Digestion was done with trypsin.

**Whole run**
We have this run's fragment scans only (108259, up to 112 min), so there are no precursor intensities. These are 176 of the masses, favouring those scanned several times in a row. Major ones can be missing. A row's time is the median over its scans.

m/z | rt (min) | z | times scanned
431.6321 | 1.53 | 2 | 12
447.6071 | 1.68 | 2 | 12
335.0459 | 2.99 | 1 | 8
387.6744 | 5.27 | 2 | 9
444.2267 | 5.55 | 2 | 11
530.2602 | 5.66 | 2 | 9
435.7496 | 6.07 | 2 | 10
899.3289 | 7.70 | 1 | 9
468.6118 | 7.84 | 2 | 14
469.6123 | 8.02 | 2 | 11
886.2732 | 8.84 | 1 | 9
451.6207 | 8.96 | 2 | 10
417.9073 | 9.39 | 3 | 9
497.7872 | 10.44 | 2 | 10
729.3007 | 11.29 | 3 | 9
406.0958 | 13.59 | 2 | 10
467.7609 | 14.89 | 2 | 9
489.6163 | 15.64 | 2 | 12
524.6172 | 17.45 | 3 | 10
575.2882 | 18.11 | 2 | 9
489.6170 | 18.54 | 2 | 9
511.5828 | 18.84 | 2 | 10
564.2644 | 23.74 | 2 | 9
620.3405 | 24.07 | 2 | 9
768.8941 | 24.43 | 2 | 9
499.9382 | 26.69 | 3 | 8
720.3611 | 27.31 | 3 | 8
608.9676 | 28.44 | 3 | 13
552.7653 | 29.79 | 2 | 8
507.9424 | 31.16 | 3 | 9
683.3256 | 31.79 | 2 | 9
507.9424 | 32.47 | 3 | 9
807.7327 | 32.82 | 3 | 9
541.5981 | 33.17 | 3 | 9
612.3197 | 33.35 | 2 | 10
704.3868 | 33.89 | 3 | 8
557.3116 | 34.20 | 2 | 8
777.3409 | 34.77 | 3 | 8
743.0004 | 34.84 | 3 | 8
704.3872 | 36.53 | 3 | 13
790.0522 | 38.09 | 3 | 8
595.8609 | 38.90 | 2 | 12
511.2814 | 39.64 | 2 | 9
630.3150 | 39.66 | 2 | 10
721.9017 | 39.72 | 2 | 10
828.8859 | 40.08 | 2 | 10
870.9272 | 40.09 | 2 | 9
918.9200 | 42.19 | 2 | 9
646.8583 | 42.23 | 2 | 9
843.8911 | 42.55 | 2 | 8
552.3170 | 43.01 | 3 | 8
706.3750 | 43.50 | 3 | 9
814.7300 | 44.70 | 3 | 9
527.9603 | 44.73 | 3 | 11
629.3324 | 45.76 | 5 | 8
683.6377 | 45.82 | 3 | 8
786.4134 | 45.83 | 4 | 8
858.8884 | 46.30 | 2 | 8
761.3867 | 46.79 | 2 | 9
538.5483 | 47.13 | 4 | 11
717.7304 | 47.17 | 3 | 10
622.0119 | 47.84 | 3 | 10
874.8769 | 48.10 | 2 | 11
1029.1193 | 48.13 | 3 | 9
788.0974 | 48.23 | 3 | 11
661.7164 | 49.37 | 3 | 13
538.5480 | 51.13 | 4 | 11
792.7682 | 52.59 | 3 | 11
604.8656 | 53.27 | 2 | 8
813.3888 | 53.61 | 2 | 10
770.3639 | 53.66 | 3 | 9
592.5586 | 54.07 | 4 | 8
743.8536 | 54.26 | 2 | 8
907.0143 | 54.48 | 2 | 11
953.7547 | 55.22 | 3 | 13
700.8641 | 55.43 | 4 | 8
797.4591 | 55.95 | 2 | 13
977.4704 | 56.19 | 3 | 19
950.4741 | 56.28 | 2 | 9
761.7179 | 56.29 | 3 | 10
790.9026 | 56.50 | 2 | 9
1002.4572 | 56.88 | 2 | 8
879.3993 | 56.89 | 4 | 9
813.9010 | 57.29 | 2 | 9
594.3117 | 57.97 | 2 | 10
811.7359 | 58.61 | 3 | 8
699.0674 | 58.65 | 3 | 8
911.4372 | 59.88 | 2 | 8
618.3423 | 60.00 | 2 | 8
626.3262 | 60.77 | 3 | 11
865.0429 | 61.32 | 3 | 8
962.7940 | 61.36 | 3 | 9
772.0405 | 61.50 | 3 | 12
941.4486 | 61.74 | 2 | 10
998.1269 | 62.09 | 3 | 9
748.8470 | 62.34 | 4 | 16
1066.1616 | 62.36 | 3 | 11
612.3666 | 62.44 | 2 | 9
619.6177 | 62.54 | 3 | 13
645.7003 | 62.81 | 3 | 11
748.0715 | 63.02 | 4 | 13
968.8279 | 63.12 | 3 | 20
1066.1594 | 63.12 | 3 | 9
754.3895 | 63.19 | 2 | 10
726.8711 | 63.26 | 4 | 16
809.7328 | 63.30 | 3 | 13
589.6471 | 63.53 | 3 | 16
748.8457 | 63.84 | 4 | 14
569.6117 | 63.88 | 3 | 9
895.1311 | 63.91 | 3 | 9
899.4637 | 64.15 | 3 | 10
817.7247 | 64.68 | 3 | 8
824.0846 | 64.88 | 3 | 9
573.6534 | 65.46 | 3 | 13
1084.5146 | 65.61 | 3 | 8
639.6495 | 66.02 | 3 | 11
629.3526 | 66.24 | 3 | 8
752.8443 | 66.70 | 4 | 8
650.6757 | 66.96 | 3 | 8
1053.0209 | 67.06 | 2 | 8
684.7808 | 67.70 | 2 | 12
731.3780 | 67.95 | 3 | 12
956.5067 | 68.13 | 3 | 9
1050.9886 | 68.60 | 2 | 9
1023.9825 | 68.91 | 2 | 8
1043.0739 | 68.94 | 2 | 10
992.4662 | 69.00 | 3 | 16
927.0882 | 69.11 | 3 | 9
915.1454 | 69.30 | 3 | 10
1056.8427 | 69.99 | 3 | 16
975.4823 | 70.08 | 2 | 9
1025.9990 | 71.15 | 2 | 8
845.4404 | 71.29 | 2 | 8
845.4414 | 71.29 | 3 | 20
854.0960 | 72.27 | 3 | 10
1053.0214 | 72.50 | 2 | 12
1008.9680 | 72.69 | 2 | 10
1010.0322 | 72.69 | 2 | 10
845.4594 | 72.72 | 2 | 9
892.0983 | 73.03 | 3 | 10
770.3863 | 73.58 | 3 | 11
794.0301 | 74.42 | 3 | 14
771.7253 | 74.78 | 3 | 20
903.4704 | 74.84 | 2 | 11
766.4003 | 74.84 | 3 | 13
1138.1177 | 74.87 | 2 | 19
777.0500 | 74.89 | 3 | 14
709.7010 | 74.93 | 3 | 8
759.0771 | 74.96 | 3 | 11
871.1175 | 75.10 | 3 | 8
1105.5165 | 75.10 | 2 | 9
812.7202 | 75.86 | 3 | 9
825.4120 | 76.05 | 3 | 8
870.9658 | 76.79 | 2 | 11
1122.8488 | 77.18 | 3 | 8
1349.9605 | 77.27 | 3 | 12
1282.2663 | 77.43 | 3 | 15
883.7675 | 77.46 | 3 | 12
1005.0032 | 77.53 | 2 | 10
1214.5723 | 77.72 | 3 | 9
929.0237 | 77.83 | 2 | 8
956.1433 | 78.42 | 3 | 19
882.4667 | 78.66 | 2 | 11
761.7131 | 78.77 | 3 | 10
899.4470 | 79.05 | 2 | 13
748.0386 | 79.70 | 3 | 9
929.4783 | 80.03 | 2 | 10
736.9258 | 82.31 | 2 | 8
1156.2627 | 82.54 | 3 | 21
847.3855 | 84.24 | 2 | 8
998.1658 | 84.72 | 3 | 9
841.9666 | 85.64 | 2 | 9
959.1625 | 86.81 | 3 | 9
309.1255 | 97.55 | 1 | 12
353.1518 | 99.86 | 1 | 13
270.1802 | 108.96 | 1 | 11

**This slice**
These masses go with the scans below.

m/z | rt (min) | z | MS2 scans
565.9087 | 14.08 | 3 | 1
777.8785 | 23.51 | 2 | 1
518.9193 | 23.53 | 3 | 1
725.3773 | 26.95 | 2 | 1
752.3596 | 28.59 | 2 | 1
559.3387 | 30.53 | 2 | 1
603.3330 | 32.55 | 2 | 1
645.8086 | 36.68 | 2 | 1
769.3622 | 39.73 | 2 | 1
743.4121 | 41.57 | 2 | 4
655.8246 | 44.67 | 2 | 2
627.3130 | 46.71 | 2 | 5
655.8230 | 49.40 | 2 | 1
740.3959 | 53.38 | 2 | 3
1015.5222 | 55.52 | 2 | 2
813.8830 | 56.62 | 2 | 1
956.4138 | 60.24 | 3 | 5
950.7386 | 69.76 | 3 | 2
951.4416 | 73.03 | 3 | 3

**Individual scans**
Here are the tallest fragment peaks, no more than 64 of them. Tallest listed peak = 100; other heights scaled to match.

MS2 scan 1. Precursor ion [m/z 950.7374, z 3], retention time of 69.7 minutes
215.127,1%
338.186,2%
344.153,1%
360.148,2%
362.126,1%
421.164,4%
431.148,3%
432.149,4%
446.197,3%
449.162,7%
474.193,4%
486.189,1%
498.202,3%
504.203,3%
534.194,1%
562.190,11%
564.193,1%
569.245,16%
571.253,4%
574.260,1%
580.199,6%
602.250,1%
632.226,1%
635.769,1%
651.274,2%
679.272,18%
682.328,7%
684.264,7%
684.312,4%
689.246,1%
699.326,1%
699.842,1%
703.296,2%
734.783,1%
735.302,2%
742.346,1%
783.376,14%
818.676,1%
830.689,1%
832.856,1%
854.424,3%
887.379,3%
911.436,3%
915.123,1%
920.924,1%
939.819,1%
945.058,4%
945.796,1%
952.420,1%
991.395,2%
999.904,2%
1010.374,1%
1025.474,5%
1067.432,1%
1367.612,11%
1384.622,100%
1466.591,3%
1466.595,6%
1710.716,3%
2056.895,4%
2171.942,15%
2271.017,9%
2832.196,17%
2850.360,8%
Ranking: {"[Gln->pyro-Glu]-QSYSMVDDTHYGVPFDNGATIAC[Carbamidomethyl]YR": "99%"}
Annotated peaks: 1384.622 is y(12), 679.272 is b(6), 569.245 is y(4), 2171.942 is y(19), 783.376 is y(6), 562.190 is b(5)-H2O, 1367.612 is y(12)-NH3, 2271.017 is y(20), 449.162 is b(4), 682.328 is y(5), 684.264 is b(12)²⁺, 580.199 is b(5), 1025.474 is y(9), 684.312 is y(12)-NH3²⁺, 2056.895 is y(18), 474.193 is internal PFDN, 945.058 is precursor-NH3³⁺, 911.436 is y(8), 1466.591 is b(13), 431.148 is b(4)-H2O, 1710.716 is b(15), 498.202 is y(3), 854.424 is y(7), 651.274 is a(6), 338.186 is y(2), 362.126 is b(3), 344.153 is internal NGAT, 602.250 is internal PFDNGA, 742.346 is y(13)²⁺, 920.924 is y(16)²⁺, 635.769 is y(11)-NH3²⁺, 1010.374 is b(9)

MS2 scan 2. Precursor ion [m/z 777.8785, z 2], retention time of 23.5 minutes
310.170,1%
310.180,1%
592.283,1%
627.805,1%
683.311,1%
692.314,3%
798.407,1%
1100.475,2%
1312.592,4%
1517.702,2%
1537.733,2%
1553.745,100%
Ranking: {"EILVDENGHVNGMK": "60%", "something unlisted": "40%"}
Annotated peaks: 1100.475 is y(10)

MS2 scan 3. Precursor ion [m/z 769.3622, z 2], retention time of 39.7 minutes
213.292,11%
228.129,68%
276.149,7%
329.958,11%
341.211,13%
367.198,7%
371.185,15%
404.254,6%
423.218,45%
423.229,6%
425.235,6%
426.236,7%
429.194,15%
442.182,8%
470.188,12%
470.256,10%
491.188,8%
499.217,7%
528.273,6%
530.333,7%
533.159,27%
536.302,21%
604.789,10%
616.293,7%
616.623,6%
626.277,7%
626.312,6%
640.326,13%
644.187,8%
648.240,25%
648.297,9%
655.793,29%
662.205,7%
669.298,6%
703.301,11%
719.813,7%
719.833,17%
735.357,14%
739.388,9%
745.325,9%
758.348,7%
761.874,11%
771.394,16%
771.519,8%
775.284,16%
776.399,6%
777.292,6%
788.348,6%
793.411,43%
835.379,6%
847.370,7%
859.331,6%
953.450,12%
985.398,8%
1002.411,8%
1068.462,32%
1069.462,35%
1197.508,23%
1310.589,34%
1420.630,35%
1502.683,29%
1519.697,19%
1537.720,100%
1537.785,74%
Ranking: {"VQIEDC[Carbamidomethyl]QEIFEK": "99%"}
Annotated peaks: 1537.720 is precursor, 793.411 is y(6), 1420.630 is y(11)-H2O, 1069.462 is y(8) isotope, 1310.589 is y(10), 1068.462 is y(8), 655.793 is y(10)²⁺, 1197.508 is y(9), 536.302 is y(4), 719.833 is y(11)²⁺, 953.450 is y(7), 470.256 is b(4), 745.325 is b(6), 1002.411 is b(8), 985.398 is b(8)-NH3, 423.229 is y(3)

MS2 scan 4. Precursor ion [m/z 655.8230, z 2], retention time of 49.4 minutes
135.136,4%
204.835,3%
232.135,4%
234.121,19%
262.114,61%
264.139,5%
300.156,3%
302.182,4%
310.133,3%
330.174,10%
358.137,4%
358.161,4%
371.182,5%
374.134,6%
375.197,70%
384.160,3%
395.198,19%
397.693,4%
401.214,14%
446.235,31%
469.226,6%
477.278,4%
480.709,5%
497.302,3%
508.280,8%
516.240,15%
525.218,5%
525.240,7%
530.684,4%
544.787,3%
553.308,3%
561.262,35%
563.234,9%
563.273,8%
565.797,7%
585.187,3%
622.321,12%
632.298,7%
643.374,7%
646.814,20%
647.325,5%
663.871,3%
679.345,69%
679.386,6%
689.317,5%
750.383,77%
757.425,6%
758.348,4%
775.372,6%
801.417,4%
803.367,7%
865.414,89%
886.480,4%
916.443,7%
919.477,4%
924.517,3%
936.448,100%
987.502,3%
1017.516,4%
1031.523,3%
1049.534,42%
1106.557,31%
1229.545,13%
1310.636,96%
Ranking: {"[Carbamidomethyl]-FGLADAGNIYGR": "90%"}
Annotated peaks: 936.448 is y(9), 1310.636 is precursor, 865.414 is y(8), 750.383 is y(7), 375.197 is b(3), 679.345 is y(6), 262.114 is b(2), 1049.534 is y(10), 561.262 is b(5), 1106.557 is y(11), 446.235 is b(4), 646.814 is precursor-H2O²⁺, 395.198 is y(3), 234.121 is a(2), 622.321 is y(5), 508.280 is y(4), 916.443 is b(9), 803.367 is b(8), 632.298 is b(6), 647.325 is precursor-NH3²⁺, 689.317 is b(7), 232.135 is y(2), 1031.523 is y(10)-H2O, 544.787 is y(11)-H2O²⁺

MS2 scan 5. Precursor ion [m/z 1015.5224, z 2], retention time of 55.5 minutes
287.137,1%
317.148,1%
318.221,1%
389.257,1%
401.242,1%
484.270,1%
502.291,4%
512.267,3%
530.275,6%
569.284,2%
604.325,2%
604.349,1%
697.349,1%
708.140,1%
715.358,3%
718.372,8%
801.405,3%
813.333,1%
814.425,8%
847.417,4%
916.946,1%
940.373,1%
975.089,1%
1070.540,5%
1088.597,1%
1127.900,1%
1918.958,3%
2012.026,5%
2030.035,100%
Ranking: {"ISDLTGQVQQLESENAGLK": "90%"}
Annotated peaks: 2030.035 is precursor, 718.372 is y(7), 814.425 is b(8), 530.275 is b(5), 1070.540 is b(10), 847.417 is y(8), 502.291 is y(5), 801.405 is y(15)²⁺, 715.358 is b(7), 512.267 is b(5)-H2O, 569.284 is b(6)-H2O, 697.349 is b(7)-H2O

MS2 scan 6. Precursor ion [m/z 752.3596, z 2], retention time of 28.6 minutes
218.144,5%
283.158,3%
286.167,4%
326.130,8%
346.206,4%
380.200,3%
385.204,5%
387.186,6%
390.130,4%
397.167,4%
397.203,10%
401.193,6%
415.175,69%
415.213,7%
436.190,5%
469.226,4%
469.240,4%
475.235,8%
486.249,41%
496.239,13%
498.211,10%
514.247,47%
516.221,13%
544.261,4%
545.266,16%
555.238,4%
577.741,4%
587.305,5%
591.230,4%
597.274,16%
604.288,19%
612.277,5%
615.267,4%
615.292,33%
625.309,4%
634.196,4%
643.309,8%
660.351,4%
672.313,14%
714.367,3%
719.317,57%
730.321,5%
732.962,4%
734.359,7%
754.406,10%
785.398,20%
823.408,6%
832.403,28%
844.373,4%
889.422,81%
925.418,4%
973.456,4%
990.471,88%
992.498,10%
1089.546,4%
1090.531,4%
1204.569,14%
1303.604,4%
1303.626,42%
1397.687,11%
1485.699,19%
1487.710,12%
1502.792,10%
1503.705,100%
Ranking: {"AEVDVTGLDEEQAK": "99%"}
Annotated peaks: 1503.705 is precursor, 990.471 is y(9), 889.422 is y(8), 415.175 is b(4), 719.317 is y(6), 514.247 is b(5), 1303.626 is y(12), 486.249 is a(5), 615.292 is b(6), 832.403 is y(7), 785.398 is b(8), 604.288 is y(5), 597.274 is b(6)-H2O, 545.266 is y(10)²⁺, 1204.569 is y(11), 672.313 is b(7), 496.239 is b(5)-H2O, 643.309 is y(12)-H2O²⁺, 415.213 is internal VDVT, 387.186 is a(4), 218.144 is y(2), 397.167 is b(4)-H2O, 973.456 is y(9)-NH3, 1089.546 is y(10), 346.206 is y(3)

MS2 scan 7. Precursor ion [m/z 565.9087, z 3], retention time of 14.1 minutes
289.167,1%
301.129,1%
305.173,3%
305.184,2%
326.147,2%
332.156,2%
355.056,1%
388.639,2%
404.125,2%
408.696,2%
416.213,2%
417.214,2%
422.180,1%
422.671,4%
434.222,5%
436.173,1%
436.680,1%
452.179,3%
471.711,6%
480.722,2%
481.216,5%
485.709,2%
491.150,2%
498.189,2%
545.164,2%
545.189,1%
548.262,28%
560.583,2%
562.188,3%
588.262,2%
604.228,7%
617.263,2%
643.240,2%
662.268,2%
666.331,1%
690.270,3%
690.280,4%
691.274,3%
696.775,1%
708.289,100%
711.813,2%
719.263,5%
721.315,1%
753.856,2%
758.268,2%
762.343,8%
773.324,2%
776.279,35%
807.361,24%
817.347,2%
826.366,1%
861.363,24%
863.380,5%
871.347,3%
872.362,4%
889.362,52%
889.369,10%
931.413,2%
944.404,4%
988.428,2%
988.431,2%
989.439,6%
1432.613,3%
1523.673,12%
Ranking: {"GDTSHYDLVC[Carbamidomethyl]NESAK": "99%"}
Annotated peaks: 708.289 is y(6), 776.279 is b(7), 548.262 is y(5), 861.363 is a(8), 807.361 is y(7), 1523.673 is y(13), 889.369 is b(8), 762.343 is y(13)²⁺, 434.222 is y(4), 690.280 is y(6)-H2O, 691.274 is y(6)-NH3, 871.347 is b(8)-H2O, 388.639 is b(7)²⁺, 988.431 is b(9), 498.189 is b(5), 711.813 is y(12)²⁺, 758.268 is b(7)-H2O, 305.184 is y(3), 491.150 is internal C[Carbamidomethyl]NES, 416.213 is y(4)-H2O, 643.240 is b(6)-H2O, 485.709 is b(9)-H2O²⁺, 301.129 is internal HY, 436.173 is b(8)-H2O²⁺

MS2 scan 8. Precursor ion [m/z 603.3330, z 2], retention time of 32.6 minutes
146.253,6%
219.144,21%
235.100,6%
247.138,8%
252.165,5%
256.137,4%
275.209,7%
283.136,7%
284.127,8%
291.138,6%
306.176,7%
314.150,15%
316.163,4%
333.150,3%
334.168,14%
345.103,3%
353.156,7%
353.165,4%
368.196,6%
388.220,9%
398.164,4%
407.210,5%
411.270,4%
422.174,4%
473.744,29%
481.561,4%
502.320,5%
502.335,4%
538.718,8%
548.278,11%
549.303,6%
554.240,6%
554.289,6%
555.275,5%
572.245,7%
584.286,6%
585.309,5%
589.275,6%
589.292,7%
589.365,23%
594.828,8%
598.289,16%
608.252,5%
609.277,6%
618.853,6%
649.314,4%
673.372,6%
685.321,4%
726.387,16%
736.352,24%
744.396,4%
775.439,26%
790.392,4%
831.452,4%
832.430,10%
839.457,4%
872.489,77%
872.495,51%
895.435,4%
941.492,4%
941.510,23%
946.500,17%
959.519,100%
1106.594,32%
Ranking: {"VFSPWSNLKK": "99%"}
Annotated peaks: 959.519 is y(8), 872.495 is y(7), 1106.594 is y(9), 775.439 is y(6), 589.365 is y(5), 941.510 is y(8)-H2O, 726.387 is internal PWSNLK, 388.220 is y(6)²⁺, 594.828 is precursor-NH3²⁺, 275.209 is y(2), 306.176 is a(3), 316.163 is b(3)-H2O, 502.335 is y(4)

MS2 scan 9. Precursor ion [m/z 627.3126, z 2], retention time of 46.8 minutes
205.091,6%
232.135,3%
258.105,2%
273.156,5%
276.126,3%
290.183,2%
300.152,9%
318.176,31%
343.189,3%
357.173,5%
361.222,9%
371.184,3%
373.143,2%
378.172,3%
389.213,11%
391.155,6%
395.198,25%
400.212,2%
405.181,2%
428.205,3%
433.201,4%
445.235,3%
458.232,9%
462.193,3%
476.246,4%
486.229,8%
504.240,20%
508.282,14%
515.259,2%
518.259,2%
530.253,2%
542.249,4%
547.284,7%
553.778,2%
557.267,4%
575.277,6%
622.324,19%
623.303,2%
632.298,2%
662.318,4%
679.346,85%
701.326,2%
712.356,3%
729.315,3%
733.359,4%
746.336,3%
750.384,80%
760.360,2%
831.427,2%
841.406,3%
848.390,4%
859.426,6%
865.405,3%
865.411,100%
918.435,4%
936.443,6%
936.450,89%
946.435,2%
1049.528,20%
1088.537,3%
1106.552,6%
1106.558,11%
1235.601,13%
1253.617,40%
Relative to scan 4, the neutral mass is about 57.02 Da lighter. Recurring here: that scan's y(4), y(5), y(6), y(7), y(8), y(9), y(10) and y(11). Moved by the same mass: scan 4's b(2) to 205.091, b(3) to 318.176, b(4) to 389.213, b(5) to 504.240, b(6) to 575.277.
Ranking: {"FGLADAGNIYGR": "99%"}
Annotated peaks: 865.411 is y(8), 936.450 is y(9), 679.346 is y(6), 750.384 is y(7), 1253.617 is precursor, 318.176 is b(3), 395.198 is y(3), 504.240 is b(5), 1049.528 is y(10), 622.324 is y(5), 508.282 is y(4), 389.213 is b(4), 1106.558 is y(11), 361.222 is a(4), 300.152 is internal LAD, 486.229 is b(5)-H2O, 547.284 is a(6), 575.277 is b(6), 859.426 is b(9), 205.091 is b(2), 357.173 is internal GLAD, 476.246 is a(5), 662.318 is y(6)-NH3, 433.201 is y(8)²⁺, 848.390 is y(8)-NH3, 557.267 is b(6)-H2O, 733.359 is y(7)-NH3, 918.435 is y(9)-H2O, 746.336 is b(8), 729.315 is b(8)-NH3, 1088.537 is y(11)-H2O, 378.172 is y(3)-NH3, 841.406 is b(9)-H2O, 232.135 is y(2), 290.183 is a(3), 258.105 is internal ADA, 632.298 is b(7), 831.427 is a(9), 553.778 is y(11)²⁺

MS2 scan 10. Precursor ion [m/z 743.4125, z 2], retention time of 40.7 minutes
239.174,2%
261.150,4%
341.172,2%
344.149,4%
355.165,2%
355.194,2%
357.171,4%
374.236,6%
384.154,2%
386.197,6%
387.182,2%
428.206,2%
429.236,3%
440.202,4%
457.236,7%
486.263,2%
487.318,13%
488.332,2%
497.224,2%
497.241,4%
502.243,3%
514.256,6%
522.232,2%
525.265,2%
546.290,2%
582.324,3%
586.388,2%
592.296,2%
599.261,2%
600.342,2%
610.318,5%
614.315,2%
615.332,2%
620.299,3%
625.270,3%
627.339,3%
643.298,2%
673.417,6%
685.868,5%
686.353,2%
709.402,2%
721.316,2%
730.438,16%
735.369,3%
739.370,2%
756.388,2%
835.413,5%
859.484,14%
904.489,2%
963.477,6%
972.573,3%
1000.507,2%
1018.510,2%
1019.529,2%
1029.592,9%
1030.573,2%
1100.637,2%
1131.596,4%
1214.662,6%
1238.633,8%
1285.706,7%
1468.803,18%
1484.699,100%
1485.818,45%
Ranking: {"ISANAGLEGSVIINK": "99%"}
Annotated peaks: 1485.818 is precursor, 730.438 is y(7), 859.484 is y(8), 487.318 is y(4), 1029.592 is y(10), 457.236 is b(5), 1285.706 is y(13), 374.236 is y(3), 514.256 is b(6), 1214.662 is y(12), 386.197 is b(4), 673.417 is y(6), 610.318 is b(7)-NH3, 261.150 is y(2), 357.171 is internal GLEG, 440.202 is b(5)-NH3, 627.339 is b(7), 972.573 is y(9), 486.263 is a(6), 497.224 is b(6)-NH3, 1100.637 is y(11), 756.388 is b(8), 586.388 is y(5), 387.182 is internal LEGS

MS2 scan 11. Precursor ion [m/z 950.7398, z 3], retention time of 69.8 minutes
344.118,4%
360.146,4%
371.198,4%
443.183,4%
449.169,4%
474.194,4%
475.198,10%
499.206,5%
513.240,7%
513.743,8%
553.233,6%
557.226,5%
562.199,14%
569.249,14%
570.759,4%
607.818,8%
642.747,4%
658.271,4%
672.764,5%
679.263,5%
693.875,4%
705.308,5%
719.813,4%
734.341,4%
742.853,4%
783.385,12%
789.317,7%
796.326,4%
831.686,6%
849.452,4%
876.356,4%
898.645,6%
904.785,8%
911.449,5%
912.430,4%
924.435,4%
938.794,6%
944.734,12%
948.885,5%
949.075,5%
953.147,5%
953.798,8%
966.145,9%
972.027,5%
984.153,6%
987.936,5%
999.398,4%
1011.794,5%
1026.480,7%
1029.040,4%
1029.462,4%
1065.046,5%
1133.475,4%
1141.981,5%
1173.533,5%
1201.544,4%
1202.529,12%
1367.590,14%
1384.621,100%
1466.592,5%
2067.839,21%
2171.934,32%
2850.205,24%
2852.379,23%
Same precursor as scan 1 and at about the same time. Recurring here: that scan's b(4), b(6), b(13), y(4), y(6), y(8), y(12) and y(19).
Ranking: {"[Gln->pyro-Glu]-QSYSMVDDTHYGVPFDNGATIAC[Carbamidomethyl]YR": "90%"}
Annotated peaks: 1384.621 is y(12), 2171.934 is y(19), 2850.205 is precursor, 2067.839 is b(19), 562.199 is b(5)-H2O, 569.249 is y(4), 1367.590 is y(12)-NH3, 783.385 is y(6), 944.734 is precursor-H2O³⁺, 513.743 is y(9)²⁺ isotope, 513.240 is y(9)²⁺, 679.263 is b(6), 1466.592 is b(13), 911.449 is y(8), 570.759 is y(10)²⁺, 449.169 is b(4), 912.430 is y(16)-NH3²⁺, 1201.544 is y(21)²⁺, 344.118 is b(3)-H2O

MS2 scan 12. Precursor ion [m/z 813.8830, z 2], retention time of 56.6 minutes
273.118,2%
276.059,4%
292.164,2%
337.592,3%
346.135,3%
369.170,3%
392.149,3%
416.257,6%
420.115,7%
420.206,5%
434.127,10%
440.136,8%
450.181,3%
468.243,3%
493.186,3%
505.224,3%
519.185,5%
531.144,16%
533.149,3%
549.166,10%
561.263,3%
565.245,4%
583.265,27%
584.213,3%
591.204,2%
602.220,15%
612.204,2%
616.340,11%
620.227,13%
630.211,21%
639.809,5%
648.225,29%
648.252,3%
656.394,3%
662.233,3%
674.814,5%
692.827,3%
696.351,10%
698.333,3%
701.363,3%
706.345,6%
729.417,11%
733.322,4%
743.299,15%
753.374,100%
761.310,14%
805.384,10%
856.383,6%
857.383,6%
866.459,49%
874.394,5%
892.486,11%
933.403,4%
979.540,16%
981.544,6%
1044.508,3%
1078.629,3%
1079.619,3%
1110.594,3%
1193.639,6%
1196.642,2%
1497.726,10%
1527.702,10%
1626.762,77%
Ranking: {"ESGC[Carbamidomethyl]N[Deamidated]VIIGLYEGSK": "99%"}
Annotated peaks: 753.374 is y(7), 1626.762 is precursor, 866.459 is y(8), 648.225 is b(6), 583.265 is y(5), 630.211 is b(6)-H2O, 531.144 is b(5)-H2O, 979.540 is y(9), 743.299 is b(7)-H2O, 761.310 is b(7), 620.227 is a(6), 696.351 is y(6), 1497.726 is y(14), 434.127 is b(4), 805.384 is precursor-NH3²⁺, 549.166 is b(5), 420.115 is internal SGC[Carbamidomethyl]N[Deamidated], 857.383 is b(8)-NH3, 1193.639 is y(11), 856.383 is b(8)-H2O, 420.206 is y(4), 874.394 is b(8), 1078.629 is y(10), 1044.508 is b(10)

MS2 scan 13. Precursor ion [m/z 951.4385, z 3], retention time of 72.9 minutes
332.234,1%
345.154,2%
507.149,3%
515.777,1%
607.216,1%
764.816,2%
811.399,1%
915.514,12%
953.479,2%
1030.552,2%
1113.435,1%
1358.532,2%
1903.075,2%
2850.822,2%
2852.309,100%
Ranking: {"C[Pyro-carbamidomethyl]SFEVAAHDLGMGSTYLDPTGSQIGKK": "35%", "something unlisted": "65%"}
Annotated peaks: 2852.309 is precursor, 915.514 is y(9), 507.149 is b(4), 1358.532 is b(13), 764.816 is b(15)-H2O²⁺, 1030.552 is y(10), 515.777 is y(10)²⁺, 332.234 is y(3)

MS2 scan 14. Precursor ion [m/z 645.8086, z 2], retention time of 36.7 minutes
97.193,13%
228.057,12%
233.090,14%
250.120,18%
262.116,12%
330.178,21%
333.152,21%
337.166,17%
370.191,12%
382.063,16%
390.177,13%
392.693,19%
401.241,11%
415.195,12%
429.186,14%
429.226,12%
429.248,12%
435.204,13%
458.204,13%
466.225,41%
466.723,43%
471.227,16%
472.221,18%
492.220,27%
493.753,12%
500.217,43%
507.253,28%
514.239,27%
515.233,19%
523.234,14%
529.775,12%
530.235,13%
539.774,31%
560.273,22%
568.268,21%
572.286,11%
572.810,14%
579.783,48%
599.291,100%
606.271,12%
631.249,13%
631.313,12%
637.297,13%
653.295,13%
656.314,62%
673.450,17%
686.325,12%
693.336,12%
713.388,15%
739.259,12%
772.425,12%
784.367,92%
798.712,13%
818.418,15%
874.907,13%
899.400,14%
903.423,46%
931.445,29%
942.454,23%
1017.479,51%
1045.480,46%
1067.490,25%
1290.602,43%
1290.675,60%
Ranking: {"AGHYAVGQFNIN": "99%"}
Annotated peaks: 599.291 is b(6), 784.367 is b(8), 656.314 is b(7), 1017.479 is a(10), 579.783 is b(11)²⁺, 1045.480 is b(10), 466.723 is b(9)²⁺ isotope, 500.217 is b(5), 466.225 is b(9)²⁺, 931.445 is b(9), 507.253 is y(4), 514.239 is b(10)-H2O²⁺, 333.152 is internal GQF, 392.693 is b(8)²⁺, 429.186 is b(4), 390.177 is internal QFN, 637.297 is precursor-NH3²⁺

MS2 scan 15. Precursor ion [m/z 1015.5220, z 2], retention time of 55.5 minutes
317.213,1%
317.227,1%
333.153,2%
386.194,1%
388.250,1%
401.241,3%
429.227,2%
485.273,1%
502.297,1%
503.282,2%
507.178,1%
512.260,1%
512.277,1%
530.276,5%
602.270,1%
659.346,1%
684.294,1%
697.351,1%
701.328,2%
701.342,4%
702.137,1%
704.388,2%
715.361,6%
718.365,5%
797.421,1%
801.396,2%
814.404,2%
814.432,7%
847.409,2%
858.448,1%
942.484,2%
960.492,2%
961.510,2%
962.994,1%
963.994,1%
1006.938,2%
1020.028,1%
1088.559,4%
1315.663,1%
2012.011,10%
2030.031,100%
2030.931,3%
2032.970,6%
The same precursor as scan 5 and at about the same time. The peaks in common include that scan's b(5), b(7), b(8), y(5), y(7), y(8) and y(15)²⁺.
Ranking: {"ISDLTGQVQQLESENAGLK": "99%"}
Annotated peaks: 2030.031 is precursor, 814.432 is b(8), 715.361 is b(7), 718.365 is y(7), 530.276 is b(5), 701.342 is y(7)-NH3, 1088.559 is y(10), 942.484 is b(9), 847.409 is y(8), 429.227 is b(4), 960.492 is y(9), 801.396 is y(15)²⁺, 1315.663 is y(12), 485.273 is y(5)-NH3, 502.297 is y(5), 512.277 is b(5)-H2O, 697.351 is b(7)-H2O, 317.213 is y(3), 388.250 is y(4)

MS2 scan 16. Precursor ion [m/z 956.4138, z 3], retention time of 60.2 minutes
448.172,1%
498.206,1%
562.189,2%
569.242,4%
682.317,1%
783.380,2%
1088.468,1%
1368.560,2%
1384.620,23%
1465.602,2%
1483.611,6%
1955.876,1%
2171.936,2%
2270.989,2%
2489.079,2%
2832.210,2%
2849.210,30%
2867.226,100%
Relative to scan 11, this peptide measures about 17.02 Da heavier. The peaks in common include scan 11's y(4), y(6), y(12) and y(19). Moved by the same mass: scan 11's b(13) to 1483.611.
Ranking: {"QSYSMVDDTHYGVPFDNGATIAC[Carbamidomethyl]YR": "90%"}
Annotated peaks: 2867.226 is precursor, 1384.620 is y(12), 1483.611 is b(13), 569.242 is y(4), 2171.936 is y(19), 2489.079 is y(22), 1465.602 is b(13)-H2O, 783.380 is y(6), 2270.989 is y(20), 448.172 is b(4)-H2O, 498.206 is y(3), 682.317 is y(5)

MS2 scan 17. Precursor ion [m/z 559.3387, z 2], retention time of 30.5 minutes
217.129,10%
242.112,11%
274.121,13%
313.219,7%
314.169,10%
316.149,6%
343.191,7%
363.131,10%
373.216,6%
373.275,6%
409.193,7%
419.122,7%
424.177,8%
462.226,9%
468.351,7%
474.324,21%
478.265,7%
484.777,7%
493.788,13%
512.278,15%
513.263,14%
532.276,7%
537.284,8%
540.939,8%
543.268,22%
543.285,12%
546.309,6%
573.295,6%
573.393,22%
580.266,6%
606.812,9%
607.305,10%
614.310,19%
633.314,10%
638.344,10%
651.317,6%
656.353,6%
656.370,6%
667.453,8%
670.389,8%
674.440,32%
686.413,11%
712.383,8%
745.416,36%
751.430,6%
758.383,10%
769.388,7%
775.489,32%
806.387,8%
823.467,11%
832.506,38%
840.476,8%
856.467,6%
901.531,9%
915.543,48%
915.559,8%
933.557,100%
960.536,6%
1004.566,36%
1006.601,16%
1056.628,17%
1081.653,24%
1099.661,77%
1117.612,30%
Ranking: {"IATGTTVTIIK": "99%"}
Annotated peaks: 933.557 is y(9), 915.543 is y(9)-H2O, 832.506 is y(8), 745.416 is b(8), 775.489 is y(7), 674.440 is y(6), 573.393 is y(5), 474.324 is y(4), 493.788 is y(10)-H2O²⁺, 840.476 is b(9)-H2O, 343.191 is b(4), 373.275 is y(3)

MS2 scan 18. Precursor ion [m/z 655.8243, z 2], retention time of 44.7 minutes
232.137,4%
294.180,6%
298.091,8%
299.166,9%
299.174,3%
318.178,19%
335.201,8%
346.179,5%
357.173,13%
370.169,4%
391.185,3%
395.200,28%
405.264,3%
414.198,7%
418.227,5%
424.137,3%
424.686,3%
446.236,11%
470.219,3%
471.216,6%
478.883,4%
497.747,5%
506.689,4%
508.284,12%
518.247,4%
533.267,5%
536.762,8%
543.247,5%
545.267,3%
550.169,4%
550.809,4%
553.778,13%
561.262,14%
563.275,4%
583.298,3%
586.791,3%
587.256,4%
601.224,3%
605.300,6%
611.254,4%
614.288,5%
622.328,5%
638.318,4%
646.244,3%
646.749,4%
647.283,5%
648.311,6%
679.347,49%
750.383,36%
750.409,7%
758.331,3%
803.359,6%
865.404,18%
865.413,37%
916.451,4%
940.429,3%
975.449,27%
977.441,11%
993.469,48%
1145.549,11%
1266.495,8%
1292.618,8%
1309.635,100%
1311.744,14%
Ranking: no peptide assigned

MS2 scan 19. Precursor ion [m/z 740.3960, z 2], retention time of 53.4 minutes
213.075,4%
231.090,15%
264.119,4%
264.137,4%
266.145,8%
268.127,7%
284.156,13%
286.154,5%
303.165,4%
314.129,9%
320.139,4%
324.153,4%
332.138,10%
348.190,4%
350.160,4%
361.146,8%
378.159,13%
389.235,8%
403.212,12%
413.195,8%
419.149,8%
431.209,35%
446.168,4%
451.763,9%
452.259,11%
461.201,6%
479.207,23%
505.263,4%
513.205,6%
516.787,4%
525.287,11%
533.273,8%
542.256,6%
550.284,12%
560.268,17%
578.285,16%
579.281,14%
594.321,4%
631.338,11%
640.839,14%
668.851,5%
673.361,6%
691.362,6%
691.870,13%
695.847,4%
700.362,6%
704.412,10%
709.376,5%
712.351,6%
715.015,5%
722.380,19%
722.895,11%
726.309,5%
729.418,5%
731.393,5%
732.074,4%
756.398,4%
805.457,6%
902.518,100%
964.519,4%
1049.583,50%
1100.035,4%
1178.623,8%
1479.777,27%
Ranking: {"VTTEFPTTTLLEK": "99%"}
Annotated peaks: 902.518 is y(8), 1049.583 is y(9), 431.209 is b(4), 1479.777 is precursor, 560.268 is b(5)-H2O, 578.285 is b(5), 284.156 is b(3)-H2O, 550.284 is a(5), 525.287 is y(9)²⁺, 631.338 is y(11)-H2O²⁺, 704.412 is y(6), 451.763 is y(8)²⁺, 413.195 is b(4)-H2O, 1178.623 is y(10), 389.235 is y(3), 805.457 is y(7), 731.393 is precursor-H2O²⁺, 516.787 is y(9)-NH3²⁺

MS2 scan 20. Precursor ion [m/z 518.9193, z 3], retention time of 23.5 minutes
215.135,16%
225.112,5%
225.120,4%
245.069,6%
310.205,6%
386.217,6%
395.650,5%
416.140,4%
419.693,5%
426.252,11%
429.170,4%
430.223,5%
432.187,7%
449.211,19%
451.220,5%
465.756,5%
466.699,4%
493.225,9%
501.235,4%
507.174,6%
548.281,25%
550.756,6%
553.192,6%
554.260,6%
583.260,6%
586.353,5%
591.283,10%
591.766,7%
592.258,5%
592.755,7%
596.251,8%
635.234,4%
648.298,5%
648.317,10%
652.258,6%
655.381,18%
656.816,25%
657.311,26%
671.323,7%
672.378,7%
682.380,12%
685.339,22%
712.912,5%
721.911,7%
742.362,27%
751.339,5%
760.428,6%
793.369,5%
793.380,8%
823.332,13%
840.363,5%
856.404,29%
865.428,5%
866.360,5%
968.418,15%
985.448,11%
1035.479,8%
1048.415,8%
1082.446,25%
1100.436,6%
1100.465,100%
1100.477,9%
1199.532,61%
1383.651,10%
Ranking: {"EILVDENGHVNGMK": "99%"}
Annotated peaks: 1199.532 is y(11), 856.404 is y(8), 742.362 is y(7), 656.816 is y(12)²⁺, 1082.446 is y(10)-H2O, 548.281 is y(5), 685.339 is y(6), 449.211 is y(4), 215.135 is a(2), 968.418 is y(9)-NH3, 985.448 is y(9), 1100.477 is y(10), 493.225 is y(9)²⁺, 432.187 is y(4)-NH3, 591.766 is y(11)-NH3²⁺, 225.112 is y(4)²⁺, 648.298 is y(12)-NH3²⁺, 416.140 is internal DENG, 225.120 is b(2)-H2O

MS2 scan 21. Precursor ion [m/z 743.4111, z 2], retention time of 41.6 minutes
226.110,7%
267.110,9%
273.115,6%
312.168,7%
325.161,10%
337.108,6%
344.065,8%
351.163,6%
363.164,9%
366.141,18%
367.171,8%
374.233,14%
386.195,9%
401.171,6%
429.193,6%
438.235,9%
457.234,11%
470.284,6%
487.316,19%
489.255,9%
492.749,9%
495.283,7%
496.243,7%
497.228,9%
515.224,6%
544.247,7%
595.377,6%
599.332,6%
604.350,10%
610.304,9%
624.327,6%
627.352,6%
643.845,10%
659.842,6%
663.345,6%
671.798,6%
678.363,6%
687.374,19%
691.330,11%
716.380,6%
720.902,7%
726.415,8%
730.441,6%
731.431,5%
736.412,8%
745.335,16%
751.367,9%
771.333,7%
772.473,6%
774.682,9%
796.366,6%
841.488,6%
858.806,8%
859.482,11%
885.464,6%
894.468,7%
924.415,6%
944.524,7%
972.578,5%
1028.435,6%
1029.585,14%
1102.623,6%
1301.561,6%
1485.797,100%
Same precursor as scan 10. Recurring here: scan 10's b(5), b(7), y(3), y(4), y(7), y(8), y(9) and y(10).
Ranking: {"ISANAGLEGSVIINK": "90%"}
Annotated peaks: 487.316 is y(4), 1029.585 is y(10), 374.233 is y(3), 859.482 is y(8), 457.234 is b(5), 497.228 is b(6)-NH3, 610.304 is b(7)-NH3, 386.195 is b(4), 496.243 is b(6)-H2O, 678.363 is y(14)-NH3²⁺, 841.488 is y(8)-H2O, 627.352 is b(7), 730.441 is y(7), 470.284 is y(4)-NH3, 599.332 is y(12)-NH3²⁺, 796.366 is b(9)-NH3, 972.578 is y(9)

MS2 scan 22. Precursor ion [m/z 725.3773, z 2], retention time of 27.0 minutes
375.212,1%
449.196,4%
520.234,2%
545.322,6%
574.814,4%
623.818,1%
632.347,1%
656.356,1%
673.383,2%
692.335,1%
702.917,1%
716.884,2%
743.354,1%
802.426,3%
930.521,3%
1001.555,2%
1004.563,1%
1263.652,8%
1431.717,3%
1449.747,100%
Ranking: {"SVDFAKEQGLEVK": "99%"}
Annotated peaks: 1449.747 is precursor, 1263.652 is y(11), 545.322 is y(5), 449.196 is b(4), 574.814 is y(10)²⁺, 802.426 is y(7), 930.521 is y(8), 673.383 is y(6), 520.234 is b(5), 1001.555 is y(9), 623.818 is y(11)-NH3²⁺, 656.356 is y(6)-NH3

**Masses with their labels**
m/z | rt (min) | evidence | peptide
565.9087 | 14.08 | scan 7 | GDTSHYDLVC[Carbamidomethyl]NESAK
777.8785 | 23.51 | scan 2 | EILVDENGHVNGMK (uncertain)
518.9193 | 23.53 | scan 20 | EILVDENGHVNGMK
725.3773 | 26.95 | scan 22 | SVDFAKEQGLEVK
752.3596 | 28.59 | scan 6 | AEVDVTGLDEEQAK
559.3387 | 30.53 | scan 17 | IATGTTVTIIK
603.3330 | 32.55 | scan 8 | VFSPWSNLKK
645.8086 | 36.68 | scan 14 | AGHYAVGQFNIN
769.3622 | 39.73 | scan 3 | VQIEDC[Carbamidomethyl]QEIFEK
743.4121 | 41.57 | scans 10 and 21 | ISANAGLEGSVIINK
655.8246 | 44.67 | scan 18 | unknown
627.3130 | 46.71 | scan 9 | FGLADAGNIYGR
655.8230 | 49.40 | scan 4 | [Carbamidomethyl]-FGLADAGNIYGR
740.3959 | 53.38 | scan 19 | VTTEFPTTTLLEK
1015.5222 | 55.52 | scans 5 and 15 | ISDLTGQVQQLESENAGLK
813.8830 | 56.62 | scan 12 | ESGC[Carbamidomethyl]N[Deamidated]VIIGLYEGSK
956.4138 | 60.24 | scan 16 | QSYSMVDDTHYGVPFDNGATIAC[Carbamidomethyl]YR
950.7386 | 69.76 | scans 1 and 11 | [Gln->pyro-Glu]-QSYSMVDDTHYGVPFDNGATIAC[Carbamidomethyl]YR
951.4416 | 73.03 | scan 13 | C[Pyro-carbamidomethyl]SFEVAAHDLGMGSTYLDPTGSQIGKK (only a guess)